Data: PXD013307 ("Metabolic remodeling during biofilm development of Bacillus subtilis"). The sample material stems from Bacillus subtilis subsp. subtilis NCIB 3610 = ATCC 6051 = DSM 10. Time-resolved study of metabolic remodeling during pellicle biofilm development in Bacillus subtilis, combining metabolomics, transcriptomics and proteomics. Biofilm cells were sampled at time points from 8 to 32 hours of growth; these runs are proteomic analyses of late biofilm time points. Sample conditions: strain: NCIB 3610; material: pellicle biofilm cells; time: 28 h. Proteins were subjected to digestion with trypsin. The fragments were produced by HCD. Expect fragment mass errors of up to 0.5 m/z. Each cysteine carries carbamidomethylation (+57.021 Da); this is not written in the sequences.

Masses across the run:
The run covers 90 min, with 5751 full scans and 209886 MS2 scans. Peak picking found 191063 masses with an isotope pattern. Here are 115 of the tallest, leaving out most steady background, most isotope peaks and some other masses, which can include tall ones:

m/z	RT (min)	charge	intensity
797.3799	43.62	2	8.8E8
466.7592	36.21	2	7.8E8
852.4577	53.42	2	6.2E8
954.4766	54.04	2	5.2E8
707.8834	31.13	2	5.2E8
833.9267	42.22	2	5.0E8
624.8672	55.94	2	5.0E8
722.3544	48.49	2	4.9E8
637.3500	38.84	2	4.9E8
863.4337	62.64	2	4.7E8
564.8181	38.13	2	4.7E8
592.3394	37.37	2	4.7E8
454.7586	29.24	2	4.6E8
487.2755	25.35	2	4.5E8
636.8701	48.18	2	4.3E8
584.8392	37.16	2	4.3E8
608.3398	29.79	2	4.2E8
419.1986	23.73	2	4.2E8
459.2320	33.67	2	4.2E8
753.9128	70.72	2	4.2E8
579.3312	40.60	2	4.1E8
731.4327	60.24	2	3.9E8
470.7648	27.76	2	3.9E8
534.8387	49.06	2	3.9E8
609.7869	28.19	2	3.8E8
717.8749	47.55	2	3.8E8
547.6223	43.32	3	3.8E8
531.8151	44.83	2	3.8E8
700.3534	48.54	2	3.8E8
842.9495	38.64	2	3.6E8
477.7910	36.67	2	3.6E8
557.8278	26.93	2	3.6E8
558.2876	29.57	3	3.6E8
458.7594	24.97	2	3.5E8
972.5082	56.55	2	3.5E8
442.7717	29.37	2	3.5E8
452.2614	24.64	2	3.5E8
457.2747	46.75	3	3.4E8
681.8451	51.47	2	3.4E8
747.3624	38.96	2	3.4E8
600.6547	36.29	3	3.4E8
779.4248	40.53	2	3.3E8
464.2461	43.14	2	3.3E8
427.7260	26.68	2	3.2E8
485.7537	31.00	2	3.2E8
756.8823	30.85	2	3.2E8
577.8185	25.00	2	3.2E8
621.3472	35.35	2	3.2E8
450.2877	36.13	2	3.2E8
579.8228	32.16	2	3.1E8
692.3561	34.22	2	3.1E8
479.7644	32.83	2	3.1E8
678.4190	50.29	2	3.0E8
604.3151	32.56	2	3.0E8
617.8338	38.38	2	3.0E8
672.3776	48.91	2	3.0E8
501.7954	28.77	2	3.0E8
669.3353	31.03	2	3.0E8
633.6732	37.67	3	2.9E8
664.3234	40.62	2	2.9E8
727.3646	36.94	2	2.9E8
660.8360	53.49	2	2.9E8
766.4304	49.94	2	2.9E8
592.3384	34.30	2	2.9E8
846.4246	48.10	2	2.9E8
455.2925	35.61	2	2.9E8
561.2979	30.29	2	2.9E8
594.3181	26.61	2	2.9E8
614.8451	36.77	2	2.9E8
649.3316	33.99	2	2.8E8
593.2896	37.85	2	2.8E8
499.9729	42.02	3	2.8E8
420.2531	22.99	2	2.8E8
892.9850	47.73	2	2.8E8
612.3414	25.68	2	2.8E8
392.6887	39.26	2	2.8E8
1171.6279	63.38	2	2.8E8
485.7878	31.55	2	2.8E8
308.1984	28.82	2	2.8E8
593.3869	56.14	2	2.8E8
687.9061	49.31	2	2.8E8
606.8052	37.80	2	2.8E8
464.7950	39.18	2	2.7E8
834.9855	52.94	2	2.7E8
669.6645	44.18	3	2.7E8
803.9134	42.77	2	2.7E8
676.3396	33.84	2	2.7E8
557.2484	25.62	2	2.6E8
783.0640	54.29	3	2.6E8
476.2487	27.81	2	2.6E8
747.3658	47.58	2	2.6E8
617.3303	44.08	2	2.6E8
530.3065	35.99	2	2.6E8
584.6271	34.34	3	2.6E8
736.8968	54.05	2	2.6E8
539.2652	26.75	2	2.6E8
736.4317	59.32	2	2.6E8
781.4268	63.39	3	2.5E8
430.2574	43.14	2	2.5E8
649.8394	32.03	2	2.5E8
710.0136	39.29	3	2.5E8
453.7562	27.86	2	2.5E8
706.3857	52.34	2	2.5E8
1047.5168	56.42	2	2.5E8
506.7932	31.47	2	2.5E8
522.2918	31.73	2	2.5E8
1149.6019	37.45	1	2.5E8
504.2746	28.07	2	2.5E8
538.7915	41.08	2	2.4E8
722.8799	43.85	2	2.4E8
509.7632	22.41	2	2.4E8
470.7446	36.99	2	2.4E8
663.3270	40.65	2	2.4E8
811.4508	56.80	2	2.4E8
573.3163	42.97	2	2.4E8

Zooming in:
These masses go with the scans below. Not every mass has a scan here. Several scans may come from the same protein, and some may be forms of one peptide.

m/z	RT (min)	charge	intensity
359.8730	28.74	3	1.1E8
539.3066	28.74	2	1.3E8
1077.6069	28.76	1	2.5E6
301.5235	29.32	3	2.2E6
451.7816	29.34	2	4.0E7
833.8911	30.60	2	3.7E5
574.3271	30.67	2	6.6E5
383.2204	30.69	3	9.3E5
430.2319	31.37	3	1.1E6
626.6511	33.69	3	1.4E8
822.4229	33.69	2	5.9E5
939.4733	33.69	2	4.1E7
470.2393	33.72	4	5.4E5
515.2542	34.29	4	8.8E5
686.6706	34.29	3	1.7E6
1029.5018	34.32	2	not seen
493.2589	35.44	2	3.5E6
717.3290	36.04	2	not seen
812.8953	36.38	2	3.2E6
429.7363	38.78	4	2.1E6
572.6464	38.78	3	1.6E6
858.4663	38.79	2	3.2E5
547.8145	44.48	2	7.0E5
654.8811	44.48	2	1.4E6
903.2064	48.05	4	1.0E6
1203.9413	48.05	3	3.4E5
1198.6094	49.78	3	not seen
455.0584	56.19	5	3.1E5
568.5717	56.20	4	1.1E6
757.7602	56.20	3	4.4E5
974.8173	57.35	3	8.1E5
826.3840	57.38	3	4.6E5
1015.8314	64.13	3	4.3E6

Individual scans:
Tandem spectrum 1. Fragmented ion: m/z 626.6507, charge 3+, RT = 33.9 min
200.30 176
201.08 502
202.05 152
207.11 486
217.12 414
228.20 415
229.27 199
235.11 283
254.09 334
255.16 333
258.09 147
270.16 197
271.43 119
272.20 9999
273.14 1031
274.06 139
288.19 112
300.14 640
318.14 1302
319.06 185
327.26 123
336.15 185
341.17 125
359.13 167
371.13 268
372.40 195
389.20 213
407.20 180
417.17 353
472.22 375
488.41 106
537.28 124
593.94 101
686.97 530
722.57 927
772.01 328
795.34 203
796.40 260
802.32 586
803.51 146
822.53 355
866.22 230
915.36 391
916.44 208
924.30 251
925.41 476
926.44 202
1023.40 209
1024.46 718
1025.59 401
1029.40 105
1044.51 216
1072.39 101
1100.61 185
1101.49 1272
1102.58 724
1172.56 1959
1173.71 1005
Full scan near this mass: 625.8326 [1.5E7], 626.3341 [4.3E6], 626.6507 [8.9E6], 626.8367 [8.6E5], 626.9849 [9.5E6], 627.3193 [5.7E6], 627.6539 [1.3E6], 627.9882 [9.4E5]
Possible peptides:
#1 FSTVAGELGSADTVRDPR [0.99]
Protein: Vegetative catalase (katA, P26901)
Fragment matches:
mz,ion
207.11,a2
217.12,b2-H2O
235.11,b2
272.20,y2
318.14,b3-H2O
417.17,b4-H2O
686.97,y13 2+
722.57,y14 2+
772.01,y15 2+
822.53,y16 2+
866.22,y17 2+

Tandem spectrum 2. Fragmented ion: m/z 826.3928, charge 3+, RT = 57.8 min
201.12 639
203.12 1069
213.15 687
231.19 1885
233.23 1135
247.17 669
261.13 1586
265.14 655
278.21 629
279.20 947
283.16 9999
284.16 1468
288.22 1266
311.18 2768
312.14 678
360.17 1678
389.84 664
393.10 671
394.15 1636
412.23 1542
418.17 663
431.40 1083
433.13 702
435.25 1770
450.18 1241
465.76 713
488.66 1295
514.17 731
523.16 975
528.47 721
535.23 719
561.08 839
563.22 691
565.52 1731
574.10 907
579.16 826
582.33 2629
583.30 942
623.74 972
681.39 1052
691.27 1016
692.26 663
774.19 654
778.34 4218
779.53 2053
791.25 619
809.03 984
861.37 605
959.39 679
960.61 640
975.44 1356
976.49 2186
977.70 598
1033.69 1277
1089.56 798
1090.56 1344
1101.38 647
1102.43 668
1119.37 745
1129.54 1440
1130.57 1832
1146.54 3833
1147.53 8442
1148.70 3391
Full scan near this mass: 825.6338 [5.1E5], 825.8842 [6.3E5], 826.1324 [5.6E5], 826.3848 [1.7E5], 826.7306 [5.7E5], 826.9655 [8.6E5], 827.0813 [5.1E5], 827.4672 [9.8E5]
Possible peptides:
#1 FYTEEGNYDIVGNNT[Dehydrated]PVFFIR [0.90]
Protein: Vegetative catalase (katA, P26901)
Fragment matches:
mz,ion
283.16,a2
288.22,y2
311.18,b2
389.84,y6 2+
394.15,b3-H2O
412.23,b3
418.17,y3-NH3
431.40,y7 2+
435.25,y3
523.16,b4-H2O
574.10,y10 2+
582.33,y4
583.30,y4 isotope
623.74,y11 2+
681.39,y5
778.34,y6
779.53,y6 isotope
809.03,b14 2+
861.37,y7
975.44,y8
976.49,a8
1033.69,y18 2+
1089.56,y9
1101.38,b9-H2O
1102.43,b9-NH3
1119.37,b9
1129.54,y10-NH3
1146.54,y10

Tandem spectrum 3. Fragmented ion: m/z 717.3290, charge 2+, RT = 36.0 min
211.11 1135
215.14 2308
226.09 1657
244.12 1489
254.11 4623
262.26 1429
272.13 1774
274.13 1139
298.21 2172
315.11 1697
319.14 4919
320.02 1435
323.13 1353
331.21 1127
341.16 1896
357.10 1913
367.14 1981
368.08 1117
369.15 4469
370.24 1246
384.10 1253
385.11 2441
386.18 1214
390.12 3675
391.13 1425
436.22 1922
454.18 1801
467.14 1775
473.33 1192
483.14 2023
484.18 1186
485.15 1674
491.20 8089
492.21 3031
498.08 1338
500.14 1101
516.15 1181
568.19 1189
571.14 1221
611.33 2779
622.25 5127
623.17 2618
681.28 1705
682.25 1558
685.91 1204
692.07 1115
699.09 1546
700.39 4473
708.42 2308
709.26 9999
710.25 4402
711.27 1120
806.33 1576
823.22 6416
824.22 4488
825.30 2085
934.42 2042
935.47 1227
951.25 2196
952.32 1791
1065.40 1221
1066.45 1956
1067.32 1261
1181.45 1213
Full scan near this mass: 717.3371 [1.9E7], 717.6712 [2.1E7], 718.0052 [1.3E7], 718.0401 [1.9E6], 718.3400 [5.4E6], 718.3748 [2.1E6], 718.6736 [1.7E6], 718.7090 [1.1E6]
Possible peptides:
#1 PVGDNQNSMTAGSR [0.99]
Protein: Vegetative catalase (katA, P26901)
Fragment matches:
mz,ion
226.09,a3
244.12,y2-H2O
254.11,b3
319.14,y3
341.16,a4
369.15,b4
370.24,b4 isotope
390.12,y4
483.14,b5
491.20,y5
492.21,y5 isotope
611.33,b6
622.25,y6
623.17,y6 isotope
708.42,precursor-H2O 2+
709.26,y7
710.25,y7 isotope
806.33,y8-NH3
823.22,y8
951.25,y9
1065.40,y10

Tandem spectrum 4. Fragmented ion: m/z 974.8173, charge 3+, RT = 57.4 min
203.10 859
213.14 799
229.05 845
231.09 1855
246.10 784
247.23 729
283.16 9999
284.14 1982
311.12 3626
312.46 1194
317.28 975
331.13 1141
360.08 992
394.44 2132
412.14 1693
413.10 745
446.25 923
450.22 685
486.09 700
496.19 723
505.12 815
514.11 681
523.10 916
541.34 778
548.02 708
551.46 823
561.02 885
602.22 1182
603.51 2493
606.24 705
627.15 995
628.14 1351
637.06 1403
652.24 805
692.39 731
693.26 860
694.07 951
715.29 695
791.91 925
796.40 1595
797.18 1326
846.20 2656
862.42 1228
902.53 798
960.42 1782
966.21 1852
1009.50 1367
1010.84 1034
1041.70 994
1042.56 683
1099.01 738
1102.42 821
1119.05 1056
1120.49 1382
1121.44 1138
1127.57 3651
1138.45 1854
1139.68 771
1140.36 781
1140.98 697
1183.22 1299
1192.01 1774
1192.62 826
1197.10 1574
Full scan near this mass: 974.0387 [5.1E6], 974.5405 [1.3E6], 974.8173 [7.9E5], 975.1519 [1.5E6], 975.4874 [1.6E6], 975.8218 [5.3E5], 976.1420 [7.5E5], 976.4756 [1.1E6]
Relative to scan 2, this peptide measures about 445.27 Da heavier. Recurring here: scan 2's b2 and b3. Moved by the same mass, divided by the ion's charge: that scan's y10 2+ to 796.40 (y14 2+ here), y11 2+ to 846.20 (y15 2+ here).
Possible peptides:
#1 FYTEEGNYDIVGNNTPVFFIRDAIK [0.99]
Protein: Vegetative catalase (katA, P26901)
Fragment matches:
mz,ion
283.16,a2
311.12,b2
331.13,y3
412.14,b3
446.25,y4
523.10,b4-H2O
541.34,b4
602.22,y5
603.51,y10 2+
652.24,b5-H2O
715.29,y6
796.40,y14 2+
846.20,y15 2+
862.42,y7
902.53,y16 2+
960.42,y17 2+
1009.50,y8
1041.70,y18 2+
1099.01,y19 2+
1102.42,b9-NH3
1127.57,y20 2+
1192.01,y21 2+

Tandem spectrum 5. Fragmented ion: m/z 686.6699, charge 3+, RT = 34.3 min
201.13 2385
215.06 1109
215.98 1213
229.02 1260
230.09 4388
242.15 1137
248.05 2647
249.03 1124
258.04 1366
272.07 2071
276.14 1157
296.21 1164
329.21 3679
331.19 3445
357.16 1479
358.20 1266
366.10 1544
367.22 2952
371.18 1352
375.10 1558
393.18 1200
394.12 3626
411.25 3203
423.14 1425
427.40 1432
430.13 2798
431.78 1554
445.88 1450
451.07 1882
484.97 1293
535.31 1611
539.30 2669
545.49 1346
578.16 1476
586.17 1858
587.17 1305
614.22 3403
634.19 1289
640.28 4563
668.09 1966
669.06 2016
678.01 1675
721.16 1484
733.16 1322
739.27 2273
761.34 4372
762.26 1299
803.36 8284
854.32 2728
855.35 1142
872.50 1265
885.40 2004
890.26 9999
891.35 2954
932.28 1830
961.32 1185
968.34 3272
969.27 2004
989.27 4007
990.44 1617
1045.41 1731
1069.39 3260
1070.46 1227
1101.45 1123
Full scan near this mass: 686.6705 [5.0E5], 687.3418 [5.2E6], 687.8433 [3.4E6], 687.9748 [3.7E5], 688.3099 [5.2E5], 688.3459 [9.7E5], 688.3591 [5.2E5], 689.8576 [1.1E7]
Possible peptides:
#1 GAGAHGYFEVTNDVTKYTK [0.99]
Protein: Vegetative catalase (katA, P26901)
Fragment matches:
mz,ion
248.05,y2
393.18,y3-H2O
394.12,b5
411.25,y3
445.88,b9 2+
451.07,b6
535.31,y9 2+
539.30,y4
614.22,b7
640.28,y5
739.27,y6
761.34,b8
762.26,b8 isotope
854.32,y7
855.35,y7 isotope
890.26,b9
891.35,b9 isotope
968.34,y8
969.27,y8 isotope
989.27,b10
990.44,b10 isotope
1069.39,y9
1070.46,y9 isotope

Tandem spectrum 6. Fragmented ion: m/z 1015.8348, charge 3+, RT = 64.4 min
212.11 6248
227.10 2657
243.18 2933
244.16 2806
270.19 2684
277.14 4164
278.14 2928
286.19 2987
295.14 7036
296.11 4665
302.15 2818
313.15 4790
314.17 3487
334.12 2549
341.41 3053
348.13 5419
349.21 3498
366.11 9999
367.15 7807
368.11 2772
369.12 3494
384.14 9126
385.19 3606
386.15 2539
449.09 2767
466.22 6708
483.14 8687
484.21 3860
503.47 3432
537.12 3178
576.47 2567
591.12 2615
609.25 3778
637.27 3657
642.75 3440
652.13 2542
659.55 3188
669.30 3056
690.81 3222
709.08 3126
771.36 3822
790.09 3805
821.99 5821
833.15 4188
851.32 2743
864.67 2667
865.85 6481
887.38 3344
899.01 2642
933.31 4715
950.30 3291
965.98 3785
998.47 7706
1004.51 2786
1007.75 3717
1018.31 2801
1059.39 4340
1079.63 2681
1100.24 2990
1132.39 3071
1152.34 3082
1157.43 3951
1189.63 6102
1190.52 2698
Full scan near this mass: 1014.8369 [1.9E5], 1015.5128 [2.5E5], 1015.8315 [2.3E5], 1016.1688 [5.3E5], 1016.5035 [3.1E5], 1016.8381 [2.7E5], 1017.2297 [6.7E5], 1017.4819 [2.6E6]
Possible peptides:
#1 NPTAVWDFWSLSPESLHQVTILM[Oxidation]SDR [0.90]
Protein: Vegetative catalase (katA, P26901)
Fragment matches:
mz,ion
212.11,b2
313.15,b3
384.14,b4
483.14,b5
484.21,b5 isotope
637.27,y5
669.30,b6
851.32,y7
864.67,y15 2+
950.30,y8

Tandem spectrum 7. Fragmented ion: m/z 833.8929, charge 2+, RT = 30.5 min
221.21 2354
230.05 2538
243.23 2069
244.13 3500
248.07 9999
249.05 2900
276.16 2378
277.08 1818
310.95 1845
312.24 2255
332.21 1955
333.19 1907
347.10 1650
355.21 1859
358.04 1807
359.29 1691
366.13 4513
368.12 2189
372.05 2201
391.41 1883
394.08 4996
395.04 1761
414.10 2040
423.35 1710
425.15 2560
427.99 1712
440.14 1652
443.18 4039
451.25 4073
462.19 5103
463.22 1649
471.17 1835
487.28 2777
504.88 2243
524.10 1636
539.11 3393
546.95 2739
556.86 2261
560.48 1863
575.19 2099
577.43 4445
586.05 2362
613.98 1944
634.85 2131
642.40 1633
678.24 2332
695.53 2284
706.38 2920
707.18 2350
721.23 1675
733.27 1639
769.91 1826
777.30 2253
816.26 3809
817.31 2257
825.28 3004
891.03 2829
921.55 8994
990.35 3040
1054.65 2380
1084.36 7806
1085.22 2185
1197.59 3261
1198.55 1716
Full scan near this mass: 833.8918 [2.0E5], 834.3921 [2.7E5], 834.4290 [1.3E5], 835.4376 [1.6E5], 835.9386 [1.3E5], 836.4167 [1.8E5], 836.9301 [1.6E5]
Against scan 5, this peptide measures about 391.22 Da lighter. The peaks in common include scan 5's b5, b6 and y2. Shifted by that mass: that scan's y8 to 577.43 (y5 here), y9 to 678.24 (y6 here).
Possible peptides:
#1 GAGAHGYFEVTN[Deamidated]DVTK [0.95]
Protein: Vegetative catalase (katA, P26901)
Fragment matches:
mz,ion
230.05,y2-H2O
248.07,y2
347.10,y3
366.13,a5
394.08,b5
395.04,b5 isotope
451.25,b6
462.19,y4
463.22,y4 isotope
577.43,y5
678.24,y6
769.91,y14 2+
777.30,y7
825.28,precursor-H2O 2+

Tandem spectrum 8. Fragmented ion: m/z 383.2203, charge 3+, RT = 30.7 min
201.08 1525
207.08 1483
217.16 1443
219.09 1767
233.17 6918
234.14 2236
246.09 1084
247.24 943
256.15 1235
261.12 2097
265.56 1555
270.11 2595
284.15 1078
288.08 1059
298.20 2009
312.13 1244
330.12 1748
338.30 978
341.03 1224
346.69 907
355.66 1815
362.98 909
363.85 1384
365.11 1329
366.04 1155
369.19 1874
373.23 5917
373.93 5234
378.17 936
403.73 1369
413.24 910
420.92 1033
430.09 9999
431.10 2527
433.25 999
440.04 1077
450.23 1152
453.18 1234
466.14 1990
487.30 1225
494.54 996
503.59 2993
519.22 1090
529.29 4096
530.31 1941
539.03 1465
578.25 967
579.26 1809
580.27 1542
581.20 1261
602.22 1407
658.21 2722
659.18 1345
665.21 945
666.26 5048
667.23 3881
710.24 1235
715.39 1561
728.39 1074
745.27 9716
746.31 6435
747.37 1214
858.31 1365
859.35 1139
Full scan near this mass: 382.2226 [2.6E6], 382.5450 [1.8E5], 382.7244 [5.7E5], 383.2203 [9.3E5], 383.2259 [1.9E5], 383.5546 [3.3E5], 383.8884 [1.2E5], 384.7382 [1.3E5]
Possible peptides:
#1 AAFLSEVGK[Butyryl]R [0.85]
Protein: Vegetative catalase (katA, P26901)
Fragment matches:
mz,ion
373.23,y2 or y6 2+
430.09,y3
431.10,y3 isotope
487.30,b9 2+
529.29,y4
530.31,y4 isotope
539.03,y9 2+
658.21,y5
659.18,y5 isotope
745.27,y6
858.31,y7

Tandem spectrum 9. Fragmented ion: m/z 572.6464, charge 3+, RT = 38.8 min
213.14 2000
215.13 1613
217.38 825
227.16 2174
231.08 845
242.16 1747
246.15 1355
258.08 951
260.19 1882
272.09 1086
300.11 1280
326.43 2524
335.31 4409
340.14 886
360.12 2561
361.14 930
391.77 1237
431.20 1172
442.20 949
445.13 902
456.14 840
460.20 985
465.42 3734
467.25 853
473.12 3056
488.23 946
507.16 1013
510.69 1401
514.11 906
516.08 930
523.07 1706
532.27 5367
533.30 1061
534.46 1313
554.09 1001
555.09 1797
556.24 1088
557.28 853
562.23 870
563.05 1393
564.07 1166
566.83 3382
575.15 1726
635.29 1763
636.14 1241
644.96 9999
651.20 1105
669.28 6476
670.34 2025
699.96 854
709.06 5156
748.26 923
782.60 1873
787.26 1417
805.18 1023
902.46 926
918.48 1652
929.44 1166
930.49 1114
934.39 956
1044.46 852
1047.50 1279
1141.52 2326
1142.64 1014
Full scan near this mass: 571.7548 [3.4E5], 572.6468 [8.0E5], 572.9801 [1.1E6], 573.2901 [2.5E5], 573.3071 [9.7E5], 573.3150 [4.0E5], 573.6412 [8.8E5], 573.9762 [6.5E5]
Possible peptides:
#1 DAIKFPDFIHTQKR [0.99]
Protein: Vegetative catalase (katA, P26901)
Fragment matches:
mz,ion
272.09,a3
300.11,b3
335.31,y5 2+
391.77,y6 2+
431.20,y3
465.42,y7 2+
473.12,y11 3+
532.27,y4
533.30,y4 isotope
566.83,precursor-H2O 3+
575.15,b5
644.96,y10 2+
669.28,y5
670.34,y5 isotope
709.06,y11 2+
787.26,b7
929.44,y7
934.39,b8
1044.46,y8
1047.50,b9
1141.52,y9
1142.64,y9 isotope

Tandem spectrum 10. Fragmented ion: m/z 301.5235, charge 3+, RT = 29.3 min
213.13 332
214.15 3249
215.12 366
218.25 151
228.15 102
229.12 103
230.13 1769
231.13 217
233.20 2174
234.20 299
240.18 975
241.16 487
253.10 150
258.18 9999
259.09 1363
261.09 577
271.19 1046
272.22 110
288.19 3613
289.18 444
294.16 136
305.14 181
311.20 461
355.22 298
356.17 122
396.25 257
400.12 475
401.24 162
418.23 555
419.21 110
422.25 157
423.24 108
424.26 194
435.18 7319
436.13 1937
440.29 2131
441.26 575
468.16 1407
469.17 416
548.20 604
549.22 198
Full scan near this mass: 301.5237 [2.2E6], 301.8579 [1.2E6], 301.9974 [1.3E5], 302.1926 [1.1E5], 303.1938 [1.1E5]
Possible peptides:
#1 RTPLFIR [0.90]
Protein: Vegetative catalase (katA, P26901)
Fragment matches:
mz,ion
230.13,a2
240.18,b2-H2O
258.18,b2
271.19,y2-NH3
288.19,y2
355.22,b3
418.23,y3-NH3
419.21,y3-NH3 isotope
435.18,y3
436.13,y3 isotope
468.16,b4
469.17,b4 isotope
548.20,y4
549.22,y4 isotope

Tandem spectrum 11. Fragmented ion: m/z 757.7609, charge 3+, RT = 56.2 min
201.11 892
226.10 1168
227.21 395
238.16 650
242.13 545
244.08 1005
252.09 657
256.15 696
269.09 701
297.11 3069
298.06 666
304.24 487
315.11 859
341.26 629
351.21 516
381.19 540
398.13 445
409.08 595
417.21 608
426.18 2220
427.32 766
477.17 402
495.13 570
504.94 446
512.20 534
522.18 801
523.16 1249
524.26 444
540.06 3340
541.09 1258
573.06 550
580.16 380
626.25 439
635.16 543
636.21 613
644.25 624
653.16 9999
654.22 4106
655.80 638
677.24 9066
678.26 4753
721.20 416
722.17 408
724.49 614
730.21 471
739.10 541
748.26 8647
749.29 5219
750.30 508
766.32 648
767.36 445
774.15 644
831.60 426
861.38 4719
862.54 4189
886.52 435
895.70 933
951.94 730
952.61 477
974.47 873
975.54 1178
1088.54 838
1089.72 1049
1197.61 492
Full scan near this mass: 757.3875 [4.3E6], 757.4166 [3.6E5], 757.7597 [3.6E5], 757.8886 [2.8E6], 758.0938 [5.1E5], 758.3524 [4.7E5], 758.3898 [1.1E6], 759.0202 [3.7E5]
Possible peptides:
#1 GPTLIQDVHLLEK[Butyryl]LAHFNR [0.30]
Protein: Vegetative catalase (katA, P26901), if the peptide is right
Fragment matches:
mz,ion
238.16,b3-H2O
256.15,b3
351.21,b4-H2O
644.25,y5
724.49,y11 2+
774.15,y12 2+
831.60,y13 2+
895.70,y14 2+
951.94,y15 2+
1197.61,y9

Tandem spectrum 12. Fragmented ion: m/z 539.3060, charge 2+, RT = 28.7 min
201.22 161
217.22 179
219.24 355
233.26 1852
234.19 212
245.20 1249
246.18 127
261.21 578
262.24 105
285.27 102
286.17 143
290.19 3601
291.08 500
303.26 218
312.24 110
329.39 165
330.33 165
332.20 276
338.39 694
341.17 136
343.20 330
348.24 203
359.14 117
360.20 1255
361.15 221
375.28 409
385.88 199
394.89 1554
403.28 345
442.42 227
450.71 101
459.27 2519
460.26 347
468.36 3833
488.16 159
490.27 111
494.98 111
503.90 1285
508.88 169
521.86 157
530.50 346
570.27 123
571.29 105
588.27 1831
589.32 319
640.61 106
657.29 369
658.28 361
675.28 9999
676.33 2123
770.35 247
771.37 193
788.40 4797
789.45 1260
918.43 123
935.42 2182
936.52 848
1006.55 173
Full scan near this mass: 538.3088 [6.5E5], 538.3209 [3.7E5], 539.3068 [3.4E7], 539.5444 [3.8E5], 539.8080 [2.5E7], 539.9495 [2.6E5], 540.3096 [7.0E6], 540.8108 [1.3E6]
Against scan 8, this peptide measures about 70.04 Da lighter. Moved by the same mass: scan 8's y3 to 360.20, y4 to 459.27, y5 to 588.27, y6 to 675.28, y7 to 788.40.
Possible peptides:
#1 AAFLSEVGKR [0.99]
Protein: Vegetative catalase (katA, P26901)
Fragment matches:
mz,ion
290.19,b3
303.26,y2
338.39,y6 2+
343.20,y3-NH3
360.20,y3
361.15,y3 isotope
375.28,a4
394.89,y7 2+
403.28,b4
459.27,y4
460.26,y4 isotope
468.36,y8 2+
490.27,b5
503.90,y9 2+
588.27,y5
589.32,y5 isotope
657.29,y6-H2O
675.28,y6
676.33,y6 isotope
770.35,y7-H2O
788.40,y7
789.45,y7 isotope
935.42,y8
936.52,y8 isotope

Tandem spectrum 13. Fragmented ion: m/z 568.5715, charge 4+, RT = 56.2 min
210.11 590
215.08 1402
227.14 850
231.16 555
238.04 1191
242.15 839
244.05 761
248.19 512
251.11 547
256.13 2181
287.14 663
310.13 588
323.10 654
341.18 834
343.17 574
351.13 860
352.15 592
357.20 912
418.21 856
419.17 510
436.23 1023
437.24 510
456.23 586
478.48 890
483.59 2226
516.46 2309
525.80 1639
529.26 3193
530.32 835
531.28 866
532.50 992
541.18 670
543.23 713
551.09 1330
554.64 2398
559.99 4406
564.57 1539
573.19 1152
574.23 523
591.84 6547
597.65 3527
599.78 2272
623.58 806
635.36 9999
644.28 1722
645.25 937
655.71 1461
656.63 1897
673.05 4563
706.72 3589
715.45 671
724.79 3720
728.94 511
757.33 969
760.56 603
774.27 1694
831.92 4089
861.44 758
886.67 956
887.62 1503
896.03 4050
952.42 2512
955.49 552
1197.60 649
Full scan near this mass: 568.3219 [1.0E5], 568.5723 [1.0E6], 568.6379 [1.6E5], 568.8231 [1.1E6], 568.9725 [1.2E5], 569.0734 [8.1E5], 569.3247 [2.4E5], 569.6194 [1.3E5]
Possible peptides:
#1 GPTLIQDVHLLEK[Butyryl]LAHFNR [0.85]
Protein: Vegetative catalase (katA, P26901)
Fragment matches:
mz,ion
238.04,b3-H2O
256.13,b3
287.14,y4 2+
341.18,a4
351.13,b4-H2O
418.21,y3-H2O
436.23,y3
478.48,y7 2+
483.59,y11 3+
516.46,y12 3+
529.26,b10-H2O 2+ or b10-NH3 2+
573.19,y4
574.23,y4 isotope
597.65,y14 3+
599.78,y9 2+
635.36,y15 3+
644.28,y5
645.25,y5 isotope
655.71,y10 2+ or b17-H2O 3+
673.05,y16 3+
706.72,y17 3+
715.45,y11-H2O 2+
724.79,y11 2+
757.33,y6
774.27,y12 2+
831.92,y13 2+
886.67,y14-H2O 2+
952.42,y15 2+
955.49,y7
1197.60,y9

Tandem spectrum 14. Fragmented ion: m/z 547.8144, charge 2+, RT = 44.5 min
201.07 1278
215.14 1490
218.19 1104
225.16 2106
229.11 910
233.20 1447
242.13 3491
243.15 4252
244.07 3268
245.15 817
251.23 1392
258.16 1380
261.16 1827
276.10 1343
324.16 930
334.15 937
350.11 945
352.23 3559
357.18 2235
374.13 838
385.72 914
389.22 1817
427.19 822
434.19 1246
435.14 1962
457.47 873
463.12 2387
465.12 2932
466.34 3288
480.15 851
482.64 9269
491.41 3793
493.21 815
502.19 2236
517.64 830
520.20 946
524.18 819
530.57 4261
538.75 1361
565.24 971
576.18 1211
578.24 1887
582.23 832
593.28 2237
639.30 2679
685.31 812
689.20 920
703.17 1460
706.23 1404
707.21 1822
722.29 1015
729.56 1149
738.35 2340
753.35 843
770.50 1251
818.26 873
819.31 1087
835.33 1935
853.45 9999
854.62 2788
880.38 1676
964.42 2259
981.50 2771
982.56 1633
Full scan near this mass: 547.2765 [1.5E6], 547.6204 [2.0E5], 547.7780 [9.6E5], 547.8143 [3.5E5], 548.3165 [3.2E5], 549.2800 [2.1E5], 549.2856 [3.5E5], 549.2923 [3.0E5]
Possible peptides:
#1 IQDVHLLEK [0.99]
Protein: Vegetative catalase (katA, P26901)
Fragment matches:
mz,ion
225.16,b2-NH3
242.13,b2
258.16,y2-H2O
276.10,y2
357.18,b3
389.22,y3
427.19,y7 2+
491.41,y8 2+
502.19,y4
538.75,precursor-H2O 2+
593.28,b5
639.30,y5
738.35,y6
853.45,y7
854.62,y7 isotope
981.50,y8
982.56,y8 isotope

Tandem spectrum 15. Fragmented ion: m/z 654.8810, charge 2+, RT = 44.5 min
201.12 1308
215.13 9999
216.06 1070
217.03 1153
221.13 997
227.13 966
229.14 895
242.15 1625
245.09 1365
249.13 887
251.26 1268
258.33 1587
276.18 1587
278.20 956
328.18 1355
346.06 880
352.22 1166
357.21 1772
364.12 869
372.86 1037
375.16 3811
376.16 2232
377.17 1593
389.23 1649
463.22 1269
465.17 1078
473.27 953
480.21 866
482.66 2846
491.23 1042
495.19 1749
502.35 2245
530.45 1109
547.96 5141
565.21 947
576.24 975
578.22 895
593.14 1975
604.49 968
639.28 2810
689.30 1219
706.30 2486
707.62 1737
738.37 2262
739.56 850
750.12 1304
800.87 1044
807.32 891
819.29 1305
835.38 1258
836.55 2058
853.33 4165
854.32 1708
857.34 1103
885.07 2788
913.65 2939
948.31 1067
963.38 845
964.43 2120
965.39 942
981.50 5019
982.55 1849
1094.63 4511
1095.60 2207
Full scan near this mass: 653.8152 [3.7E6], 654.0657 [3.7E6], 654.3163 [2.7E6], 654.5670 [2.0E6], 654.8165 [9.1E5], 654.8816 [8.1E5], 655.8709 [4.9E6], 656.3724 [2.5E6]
Against scan 14, the neutral mass is about 214.13 Da heavier. The two peak together, so the shorter may have broken off the longer in the ion source. The peaks in common include that scan's y2, y3, y4, y5, y6, y7, y8 and y8 2+. Moved by the same mass: scan 14's b5 to 807.32 (b7 here).
Possible peptides:
#1 TLIQDVHLLEK [0.99]
Protein: Vegetative catalase (katA, P26901)
Fragment matches:
mz,ion
215.13,b2
276.18,y2
328.18,b3
389.23,y3
491.23,y8 2+
502.35,y4
547.96,y9 2+
604.49,y10 2+
639.28,y5
738.37,y6
739.56,y6 isotope
807.32,b7
853.33,y7
854.32,y7 isotope
981.50,y8
982.55,y8 isotope
1094.63,y9
1095.60,y9 isotope

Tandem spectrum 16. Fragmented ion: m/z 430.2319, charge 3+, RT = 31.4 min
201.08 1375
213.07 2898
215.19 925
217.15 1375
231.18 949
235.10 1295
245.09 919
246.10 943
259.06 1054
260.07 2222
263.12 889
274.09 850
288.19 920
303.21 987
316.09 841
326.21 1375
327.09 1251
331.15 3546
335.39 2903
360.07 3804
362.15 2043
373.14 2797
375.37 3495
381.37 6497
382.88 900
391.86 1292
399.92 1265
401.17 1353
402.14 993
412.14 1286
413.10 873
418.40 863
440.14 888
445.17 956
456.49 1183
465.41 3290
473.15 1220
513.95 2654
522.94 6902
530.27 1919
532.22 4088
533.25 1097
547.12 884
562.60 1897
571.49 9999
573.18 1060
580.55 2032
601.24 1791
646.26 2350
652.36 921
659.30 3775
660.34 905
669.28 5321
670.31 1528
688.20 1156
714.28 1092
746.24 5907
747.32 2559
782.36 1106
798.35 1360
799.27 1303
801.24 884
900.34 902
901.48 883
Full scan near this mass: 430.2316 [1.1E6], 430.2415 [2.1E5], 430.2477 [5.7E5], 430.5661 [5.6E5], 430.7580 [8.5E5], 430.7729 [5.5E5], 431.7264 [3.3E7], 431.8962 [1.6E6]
Against scan 9, the neutral mass is about 427.24 Da lighter. Shared peaks include that scan's y4, y5, y5 2+, y6 2+ and y7 2+. Shifted by that mass: scan 9's b7 to 360.07 (b3 here).
Possible peptides:
#1 FPDFIHTQKR [0.99]
Protein: Vegetative catalase (katA, P26901)
Fragment matches:
mz,ion
217.15,a2
245.09,b2
303.21,y2
335.39,y5 2+
360.07,b3
381.37,y9 3+
391.86,y6 2+
465.41,y7 2+
522.94,y8 2+
532.22,y4
533.25,y4 isotope
571.49,y9 2+
669.28,y5
670.31,y5 isotope
782.36,y6

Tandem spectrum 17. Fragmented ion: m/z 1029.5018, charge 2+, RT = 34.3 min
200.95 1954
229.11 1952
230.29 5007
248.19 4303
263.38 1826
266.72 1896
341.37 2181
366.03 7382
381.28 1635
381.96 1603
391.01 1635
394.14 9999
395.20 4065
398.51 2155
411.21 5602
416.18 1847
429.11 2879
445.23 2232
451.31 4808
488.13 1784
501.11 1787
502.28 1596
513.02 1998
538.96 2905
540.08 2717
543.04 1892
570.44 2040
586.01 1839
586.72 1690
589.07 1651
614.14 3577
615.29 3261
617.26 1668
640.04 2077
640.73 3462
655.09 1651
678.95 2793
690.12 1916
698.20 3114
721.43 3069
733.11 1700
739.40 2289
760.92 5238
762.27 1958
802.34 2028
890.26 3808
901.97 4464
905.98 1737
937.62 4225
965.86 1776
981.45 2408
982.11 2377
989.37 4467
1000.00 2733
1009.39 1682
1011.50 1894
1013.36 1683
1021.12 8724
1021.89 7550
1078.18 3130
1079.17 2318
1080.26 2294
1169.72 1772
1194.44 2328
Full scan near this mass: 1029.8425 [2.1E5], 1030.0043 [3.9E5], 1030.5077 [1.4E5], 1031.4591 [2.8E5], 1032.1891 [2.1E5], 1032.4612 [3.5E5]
The same neutral mass as scan 5, in a different charge state and at about the same time. Recurring here: scan 5's b5, b6, b7, b9, b10, y2, y3 and y6.
Possible peptides:
#1 GAGAHGYFEVTNDVTKYTK [0.99]
Protein: Vegetative catalase (katA, P26901)
Fragment matches:
mz,ion
229.11,a4
248.19,y2
394.14,b5
411.21,y3
451.31,b6
614.14,b7
739.40,y6
890.26,b9
989.37,b10

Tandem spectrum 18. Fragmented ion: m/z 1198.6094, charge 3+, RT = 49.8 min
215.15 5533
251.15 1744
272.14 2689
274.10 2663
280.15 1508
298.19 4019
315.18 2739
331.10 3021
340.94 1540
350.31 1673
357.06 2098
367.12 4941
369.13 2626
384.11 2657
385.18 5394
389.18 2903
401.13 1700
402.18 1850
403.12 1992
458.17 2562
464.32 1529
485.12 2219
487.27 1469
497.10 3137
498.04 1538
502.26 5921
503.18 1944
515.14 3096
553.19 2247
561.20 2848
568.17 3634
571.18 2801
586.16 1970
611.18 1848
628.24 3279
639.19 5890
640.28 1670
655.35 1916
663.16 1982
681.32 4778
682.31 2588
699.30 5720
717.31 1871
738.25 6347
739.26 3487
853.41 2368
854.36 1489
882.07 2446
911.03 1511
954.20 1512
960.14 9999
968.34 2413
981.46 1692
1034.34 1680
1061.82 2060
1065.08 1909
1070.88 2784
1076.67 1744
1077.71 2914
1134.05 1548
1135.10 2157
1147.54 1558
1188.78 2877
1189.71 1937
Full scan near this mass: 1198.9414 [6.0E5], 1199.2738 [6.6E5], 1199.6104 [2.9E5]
Relative to scan 15, this peptide measures about 2285.06 Da heavier. Recurring here: scan 15's y3, y4, y5, y6, y7 and y8.
Possible peptides:
#1 LTTSWGAPVGDNQNSMTAGSRGPTLIQDVHLLEK [0.90]
Protein: Vegetative catalase (katA, P26901)
Fragment matches:
mz,ion
215.15,b2
298.19,b3-H2O
385.18,b4-H2O
389.18,y3
403.12,b4
502.26,y4
503.18,y4 isotope
561.20,a5
571.18,b5-H2O
628.24,b6-H2O
639.19,y5
640.28,y5 isotope
699.30,b7-H2O
717.31,b7
738.25,y6
739.26,y6 isotope
853.41,y7
854.36,y7 isotope
882.07,y16 2+
960.14,y27 3+
968.34,y18 2+
981.46,y8
1134.05,y21 2+

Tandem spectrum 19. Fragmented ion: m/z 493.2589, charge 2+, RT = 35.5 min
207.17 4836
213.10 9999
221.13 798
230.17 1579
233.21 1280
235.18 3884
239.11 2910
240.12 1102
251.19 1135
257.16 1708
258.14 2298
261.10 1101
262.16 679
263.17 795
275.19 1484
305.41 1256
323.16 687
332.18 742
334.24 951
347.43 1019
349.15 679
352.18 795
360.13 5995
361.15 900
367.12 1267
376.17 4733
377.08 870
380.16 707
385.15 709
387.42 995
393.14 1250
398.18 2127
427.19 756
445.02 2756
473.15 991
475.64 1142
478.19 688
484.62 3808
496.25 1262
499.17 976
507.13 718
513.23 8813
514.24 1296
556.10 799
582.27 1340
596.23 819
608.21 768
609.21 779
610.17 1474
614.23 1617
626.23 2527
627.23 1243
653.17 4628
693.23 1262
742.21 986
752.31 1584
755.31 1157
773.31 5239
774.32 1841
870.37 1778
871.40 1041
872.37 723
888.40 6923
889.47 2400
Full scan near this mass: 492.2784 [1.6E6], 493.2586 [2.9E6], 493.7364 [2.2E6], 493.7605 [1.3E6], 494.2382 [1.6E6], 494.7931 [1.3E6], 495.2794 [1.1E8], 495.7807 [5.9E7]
Possible peptides:
#1 PDFIHTQK [0.99]
Protein: Vegetative catalase (katA, P26901)
Fragment matches:
mz,ion
213.10,b2
257.16,y2-H2O or y4 2+
258.14,y2-NH3
275.19,y2
332.18,a3
360.13,b3
361.15,b3 isotope
376.17,y3
377.08,y3 isotope
387.42,y6 2+
473.15,b4
484.62,precursor-H2O 2+
496.25,y4-NH3
513.23,y4
514.24,y4 isotope
608.21,y5-H2O
609.21,y5-NH3
610.17,b5
626.23,y5
627.23,y5 isotope
693.23,b6-H2O
773.31,y6
774.32,y6 isotope
870.37,y7-H2O
871.40,y7-H2O isotope
888.40,y7
889.47,y7 isotope

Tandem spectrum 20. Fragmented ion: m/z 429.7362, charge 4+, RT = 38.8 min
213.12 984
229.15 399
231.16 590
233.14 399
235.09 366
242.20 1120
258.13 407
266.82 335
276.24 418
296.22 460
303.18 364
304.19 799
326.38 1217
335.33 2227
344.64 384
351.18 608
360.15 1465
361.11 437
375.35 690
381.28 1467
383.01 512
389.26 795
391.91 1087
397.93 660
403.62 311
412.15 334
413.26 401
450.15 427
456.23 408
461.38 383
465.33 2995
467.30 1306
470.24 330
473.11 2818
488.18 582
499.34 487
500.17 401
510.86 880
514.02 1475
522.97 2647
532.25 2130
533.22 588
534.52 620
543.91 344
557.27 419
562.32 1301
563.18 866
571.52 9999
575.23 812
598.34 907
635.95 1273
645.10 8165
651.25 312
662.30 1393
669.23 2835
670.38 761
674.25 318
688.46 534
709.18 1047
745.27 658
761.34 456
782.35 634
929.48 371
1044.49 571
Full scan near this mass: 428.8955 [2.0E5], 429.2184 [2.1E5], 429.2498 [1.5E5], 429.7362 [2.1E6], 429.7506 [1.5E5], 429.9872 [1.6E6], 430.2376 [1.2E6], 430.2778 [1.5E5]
The same neutral mass as scan 9, at another charge and at about the same time. The peaks in common include scan 9's y5 2+, y6 2+, y7, y7 2+, y8, y10 2+, y11 2+ and y11 3+.
Possible peptides:
#1 DAIKFPDFIHTQKR [0.99]
Protein: Vegetative catalase (katA, P26901)
Fragment matches:
mz,ion
303.18,y2
335.33,y5 2+
381.28,y9 3+
391.91,y6 2+
465.33,y7 2+
473.11,y11 3+
510.86,y12 3+
522.97,y8 2+
532.25,y4
533.22,y4 isotope
557.27,b5-H2O
562.32,y9-H2O 2+
571.52,y9 2+
575.23,b5
635.95,y10-H2O 2+
645.10,y10 2+
669.23,y5
670.38,y5 isotope
709.18,y11 2+
782.35,y6
929.48,y7
1044.49,y8

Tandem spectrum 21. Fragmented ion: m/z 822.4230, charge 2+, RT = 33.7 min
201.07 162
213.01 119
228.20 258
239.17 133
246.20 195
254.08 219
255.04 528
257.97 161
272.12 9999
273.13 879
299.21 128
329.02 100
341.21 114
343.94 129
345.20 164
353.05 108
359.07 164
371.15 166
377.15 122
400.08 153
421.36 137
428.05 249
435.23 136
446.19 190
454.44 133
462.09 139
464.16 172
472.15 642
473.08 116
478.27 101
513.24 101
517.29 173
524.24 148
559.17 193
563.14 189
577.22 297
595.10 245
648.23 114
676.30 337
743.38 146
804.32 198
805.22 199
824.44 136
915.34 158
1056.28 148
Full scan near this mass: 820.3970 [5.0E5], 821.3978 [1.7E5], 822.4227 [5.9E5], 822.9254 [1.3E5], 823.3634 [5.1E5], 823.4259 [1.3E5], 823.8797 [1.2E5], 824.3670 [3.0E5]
Possible peptides:
#1 TVAGELGSADTVRDPR [0.75]
Protein: Vegetative catalase (katA, P26901), if the peptide is right
Fragment matches:
mz,ion
272.12,y2 or b3

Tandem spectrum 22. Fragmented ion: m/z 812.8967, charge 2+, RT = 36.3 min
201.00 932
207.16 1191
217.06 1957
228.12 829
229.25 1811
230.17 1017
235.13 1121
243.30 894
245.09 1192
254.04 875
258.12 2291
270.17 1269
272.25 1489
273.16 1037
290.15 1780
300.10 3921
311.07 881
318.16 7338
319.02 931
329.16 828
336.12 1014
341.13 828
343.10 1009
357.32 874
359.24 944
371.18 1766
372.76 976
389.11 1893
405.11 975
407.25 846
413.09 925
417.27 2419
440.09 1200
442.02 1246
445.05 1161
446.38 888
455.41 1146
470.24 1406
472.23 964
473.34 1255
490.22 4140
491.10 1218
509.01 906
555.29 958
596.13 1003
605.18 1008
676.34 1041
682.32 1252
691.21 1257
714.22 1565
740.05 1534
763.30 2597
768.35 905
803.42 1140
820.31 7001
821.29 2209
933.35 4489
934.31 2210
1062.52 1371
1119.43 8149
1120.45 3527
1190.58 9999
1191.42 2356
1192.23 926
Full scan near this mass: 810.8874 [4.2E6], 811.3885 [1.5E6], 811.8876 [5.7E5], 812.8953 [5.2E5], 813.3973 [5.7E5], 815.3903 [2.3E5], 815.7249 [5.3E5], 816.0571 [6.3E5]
Possible peptides:
#1 FSTVAGELGSADTVRD [0.99]
Protein: Vegetative catalase (katA, P26901)
Fragment matches:
mz,ion
207.16,a2
217.06,b2-H2O
235.13,b2
290.15,y2
318.16,b3-H2O
336.12,b3
371.18,y3-H2O
389.11,y3
407.25,a4
472.23,y4-H2O
490.22,y4
491.10,y4 isotope
605.18,y5
676.34,y6
763.30,y7
820.31,y8
821.29,y8 isotope
933.35,y9
934.31,y9 isotope
1062.52,y10
1119.43,y11
1120.45,y11 isotope
1190.58,y12
1191.42,y12 isotope

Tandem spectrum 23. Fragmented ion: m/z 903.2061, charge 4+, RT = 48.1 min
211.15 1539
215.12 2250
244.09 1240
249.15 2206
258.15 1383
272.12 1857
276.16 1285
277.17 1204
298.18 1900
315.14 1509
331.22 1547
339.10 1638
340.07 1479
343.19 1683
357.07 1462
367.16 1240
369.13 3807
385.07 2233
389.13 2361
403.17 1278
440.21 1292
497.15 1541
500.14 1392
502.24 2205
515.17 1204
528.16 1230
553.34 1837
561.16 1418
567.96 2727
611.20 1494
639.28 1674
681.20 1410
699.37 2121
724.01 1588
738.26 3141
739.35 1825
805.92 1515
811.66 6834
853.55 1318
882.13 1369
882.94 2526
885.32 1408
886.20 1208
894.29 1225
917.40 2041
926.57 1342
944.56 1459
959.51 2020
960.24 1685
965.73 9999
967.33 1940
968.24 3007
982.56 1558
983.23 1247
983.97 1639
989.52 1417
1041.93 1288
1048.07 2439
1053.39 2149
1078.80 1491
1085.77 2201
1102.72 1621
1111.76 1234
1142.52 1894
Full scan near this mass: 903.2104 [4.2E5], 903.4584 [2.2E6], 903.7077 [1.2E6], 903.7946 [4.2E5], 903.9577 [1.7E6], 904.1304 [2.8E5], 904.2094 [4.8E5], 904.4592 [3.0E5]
Compared with scan 18, the neutral mass is about 15.99 Da heavier. Shared peaks include scan 18's b2, b4, y3, y4, y5, y6, y16 2+ and y18 2+.
Possible peptides:
#1 LTTSWGAPVGDNQNSM[Oxidation]TAGSRGPTLIQDVHLLEK [0.90]
Protein: Vegetative catalase (katA, P26901)
Fragment matches:
mz,ion
215.12,b2
276.16,y2
389.13,y3
403.17,b4
502.24,y4
639.28,y5
738.26,y6
739.35,y6 isotope
853.55,y7 or y15 2+
882.13,y16 2+
917.40,y17 2+
968.24,y18 2+
1142.52,y21 2+ or b23-H2O 2+

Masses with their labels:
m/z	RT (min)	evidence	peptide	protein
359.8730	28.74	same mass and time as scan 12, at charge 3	AAFLSEVGKR	katA
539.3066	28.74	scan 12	AAFLSEVGKR	katA
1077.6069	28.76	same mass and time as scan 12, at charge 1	AAFLSEVGKR	katA
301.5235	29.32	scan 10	RTPLFIR	katA
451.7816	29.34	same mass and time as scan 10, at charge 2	RTPLFIR	katA
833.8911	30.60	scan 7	GAGAHGYFEVTN[Deamidated]DVTK	katA
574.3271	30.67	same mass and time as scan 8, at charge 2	AAFLSEVGK[Butyryl]R	katA
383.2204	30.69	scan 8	AAFLSEVGK[Butyryl]R	katA
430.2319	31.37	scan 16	FPDFIHTQKR	katA
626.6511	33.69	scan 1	FSTVAGELGSADTVRDPR	katA
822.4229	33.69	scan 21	TVAGELGSADTVRDPR (uncertain)	katA, if the peptide is right
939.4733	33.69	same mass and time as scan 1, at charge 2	FSTVAGELGSADTVRDPR	katA
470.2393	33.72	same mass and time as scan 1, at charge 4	FSTVAGELGSADTVRDPR	katA
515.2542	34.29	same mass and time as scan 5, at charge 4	GAGAHGYFEVTNDVTKYTK	katA
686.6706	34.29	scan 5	GAGAHGYFEVTNDVTKYTK	katA
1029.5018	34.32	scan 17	GAGAHGYFEVTNDVTKYTK	katA
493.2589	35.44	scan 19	PDFIHTQK	katA
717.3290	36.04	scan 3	PVGDNQNSMTAGSR	katA
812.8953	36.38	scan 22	FSTVAGELGSADTVRD	katA
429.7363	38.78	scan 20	DAIKFPDFIHTQKR	katA
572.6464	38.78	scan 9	DAIKFPDFIHTQKR	katA
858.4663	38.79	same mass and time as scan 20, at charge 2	DAIKFPDFIHTQKR	katA
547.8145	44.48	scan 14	IQDVHLLEK	katA
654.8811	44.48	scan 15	TLIQDVHLLEK	katA
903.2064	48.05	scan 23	LTTSWGAPVGDNQNSM[Oxidation]TAGSRGPTLIQDVHLLEK	katA
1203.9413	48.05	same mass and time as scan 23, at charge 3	LTTSWGAPVGDNQNSM[Oxidation]TAGSRGPTLIQDVHLLEK	katA
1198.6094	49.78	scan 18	LTTSWGAPVGDNQNSMTAGSRGPTLIQDVHLLEK	katA
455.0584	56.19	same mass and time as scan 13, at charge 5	GPTLIQDVHLLEK[Butyryl]LAHFNR	katA
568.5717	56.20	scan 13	GPTLIQDVHLLEK[Butyryl]LAHFNR	katA
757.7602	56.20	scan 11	GPTLIQDVHLLEK[Butyryl]LAHFNR (only a guess)	katA, if the peptide is right
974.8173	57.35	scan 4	FYTEEGNYDIVGNNTPVFFIRDAIK	katA
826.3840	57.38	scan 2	FYTEEGNYDIVGNNT[Dehydrated]PVFFIR	katA
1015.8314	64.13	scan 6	NPTAVWDFWSLSPESLHQVTILM[Oxidation]SDR	katA

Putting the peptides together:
- Scans 1, 2, 3, 4, 5, 6, 7, 8, 9, 10, 12, 13, 14, 15, 16, 17, 18, 19, 20, 22 and 23: 17 peptides of Vegetative catalase (katA, P26901). These scans cover residues 6-45, 57-109, 115-149 and 157-182 of its 483 residues. Scans 11 and 21 may belong here too.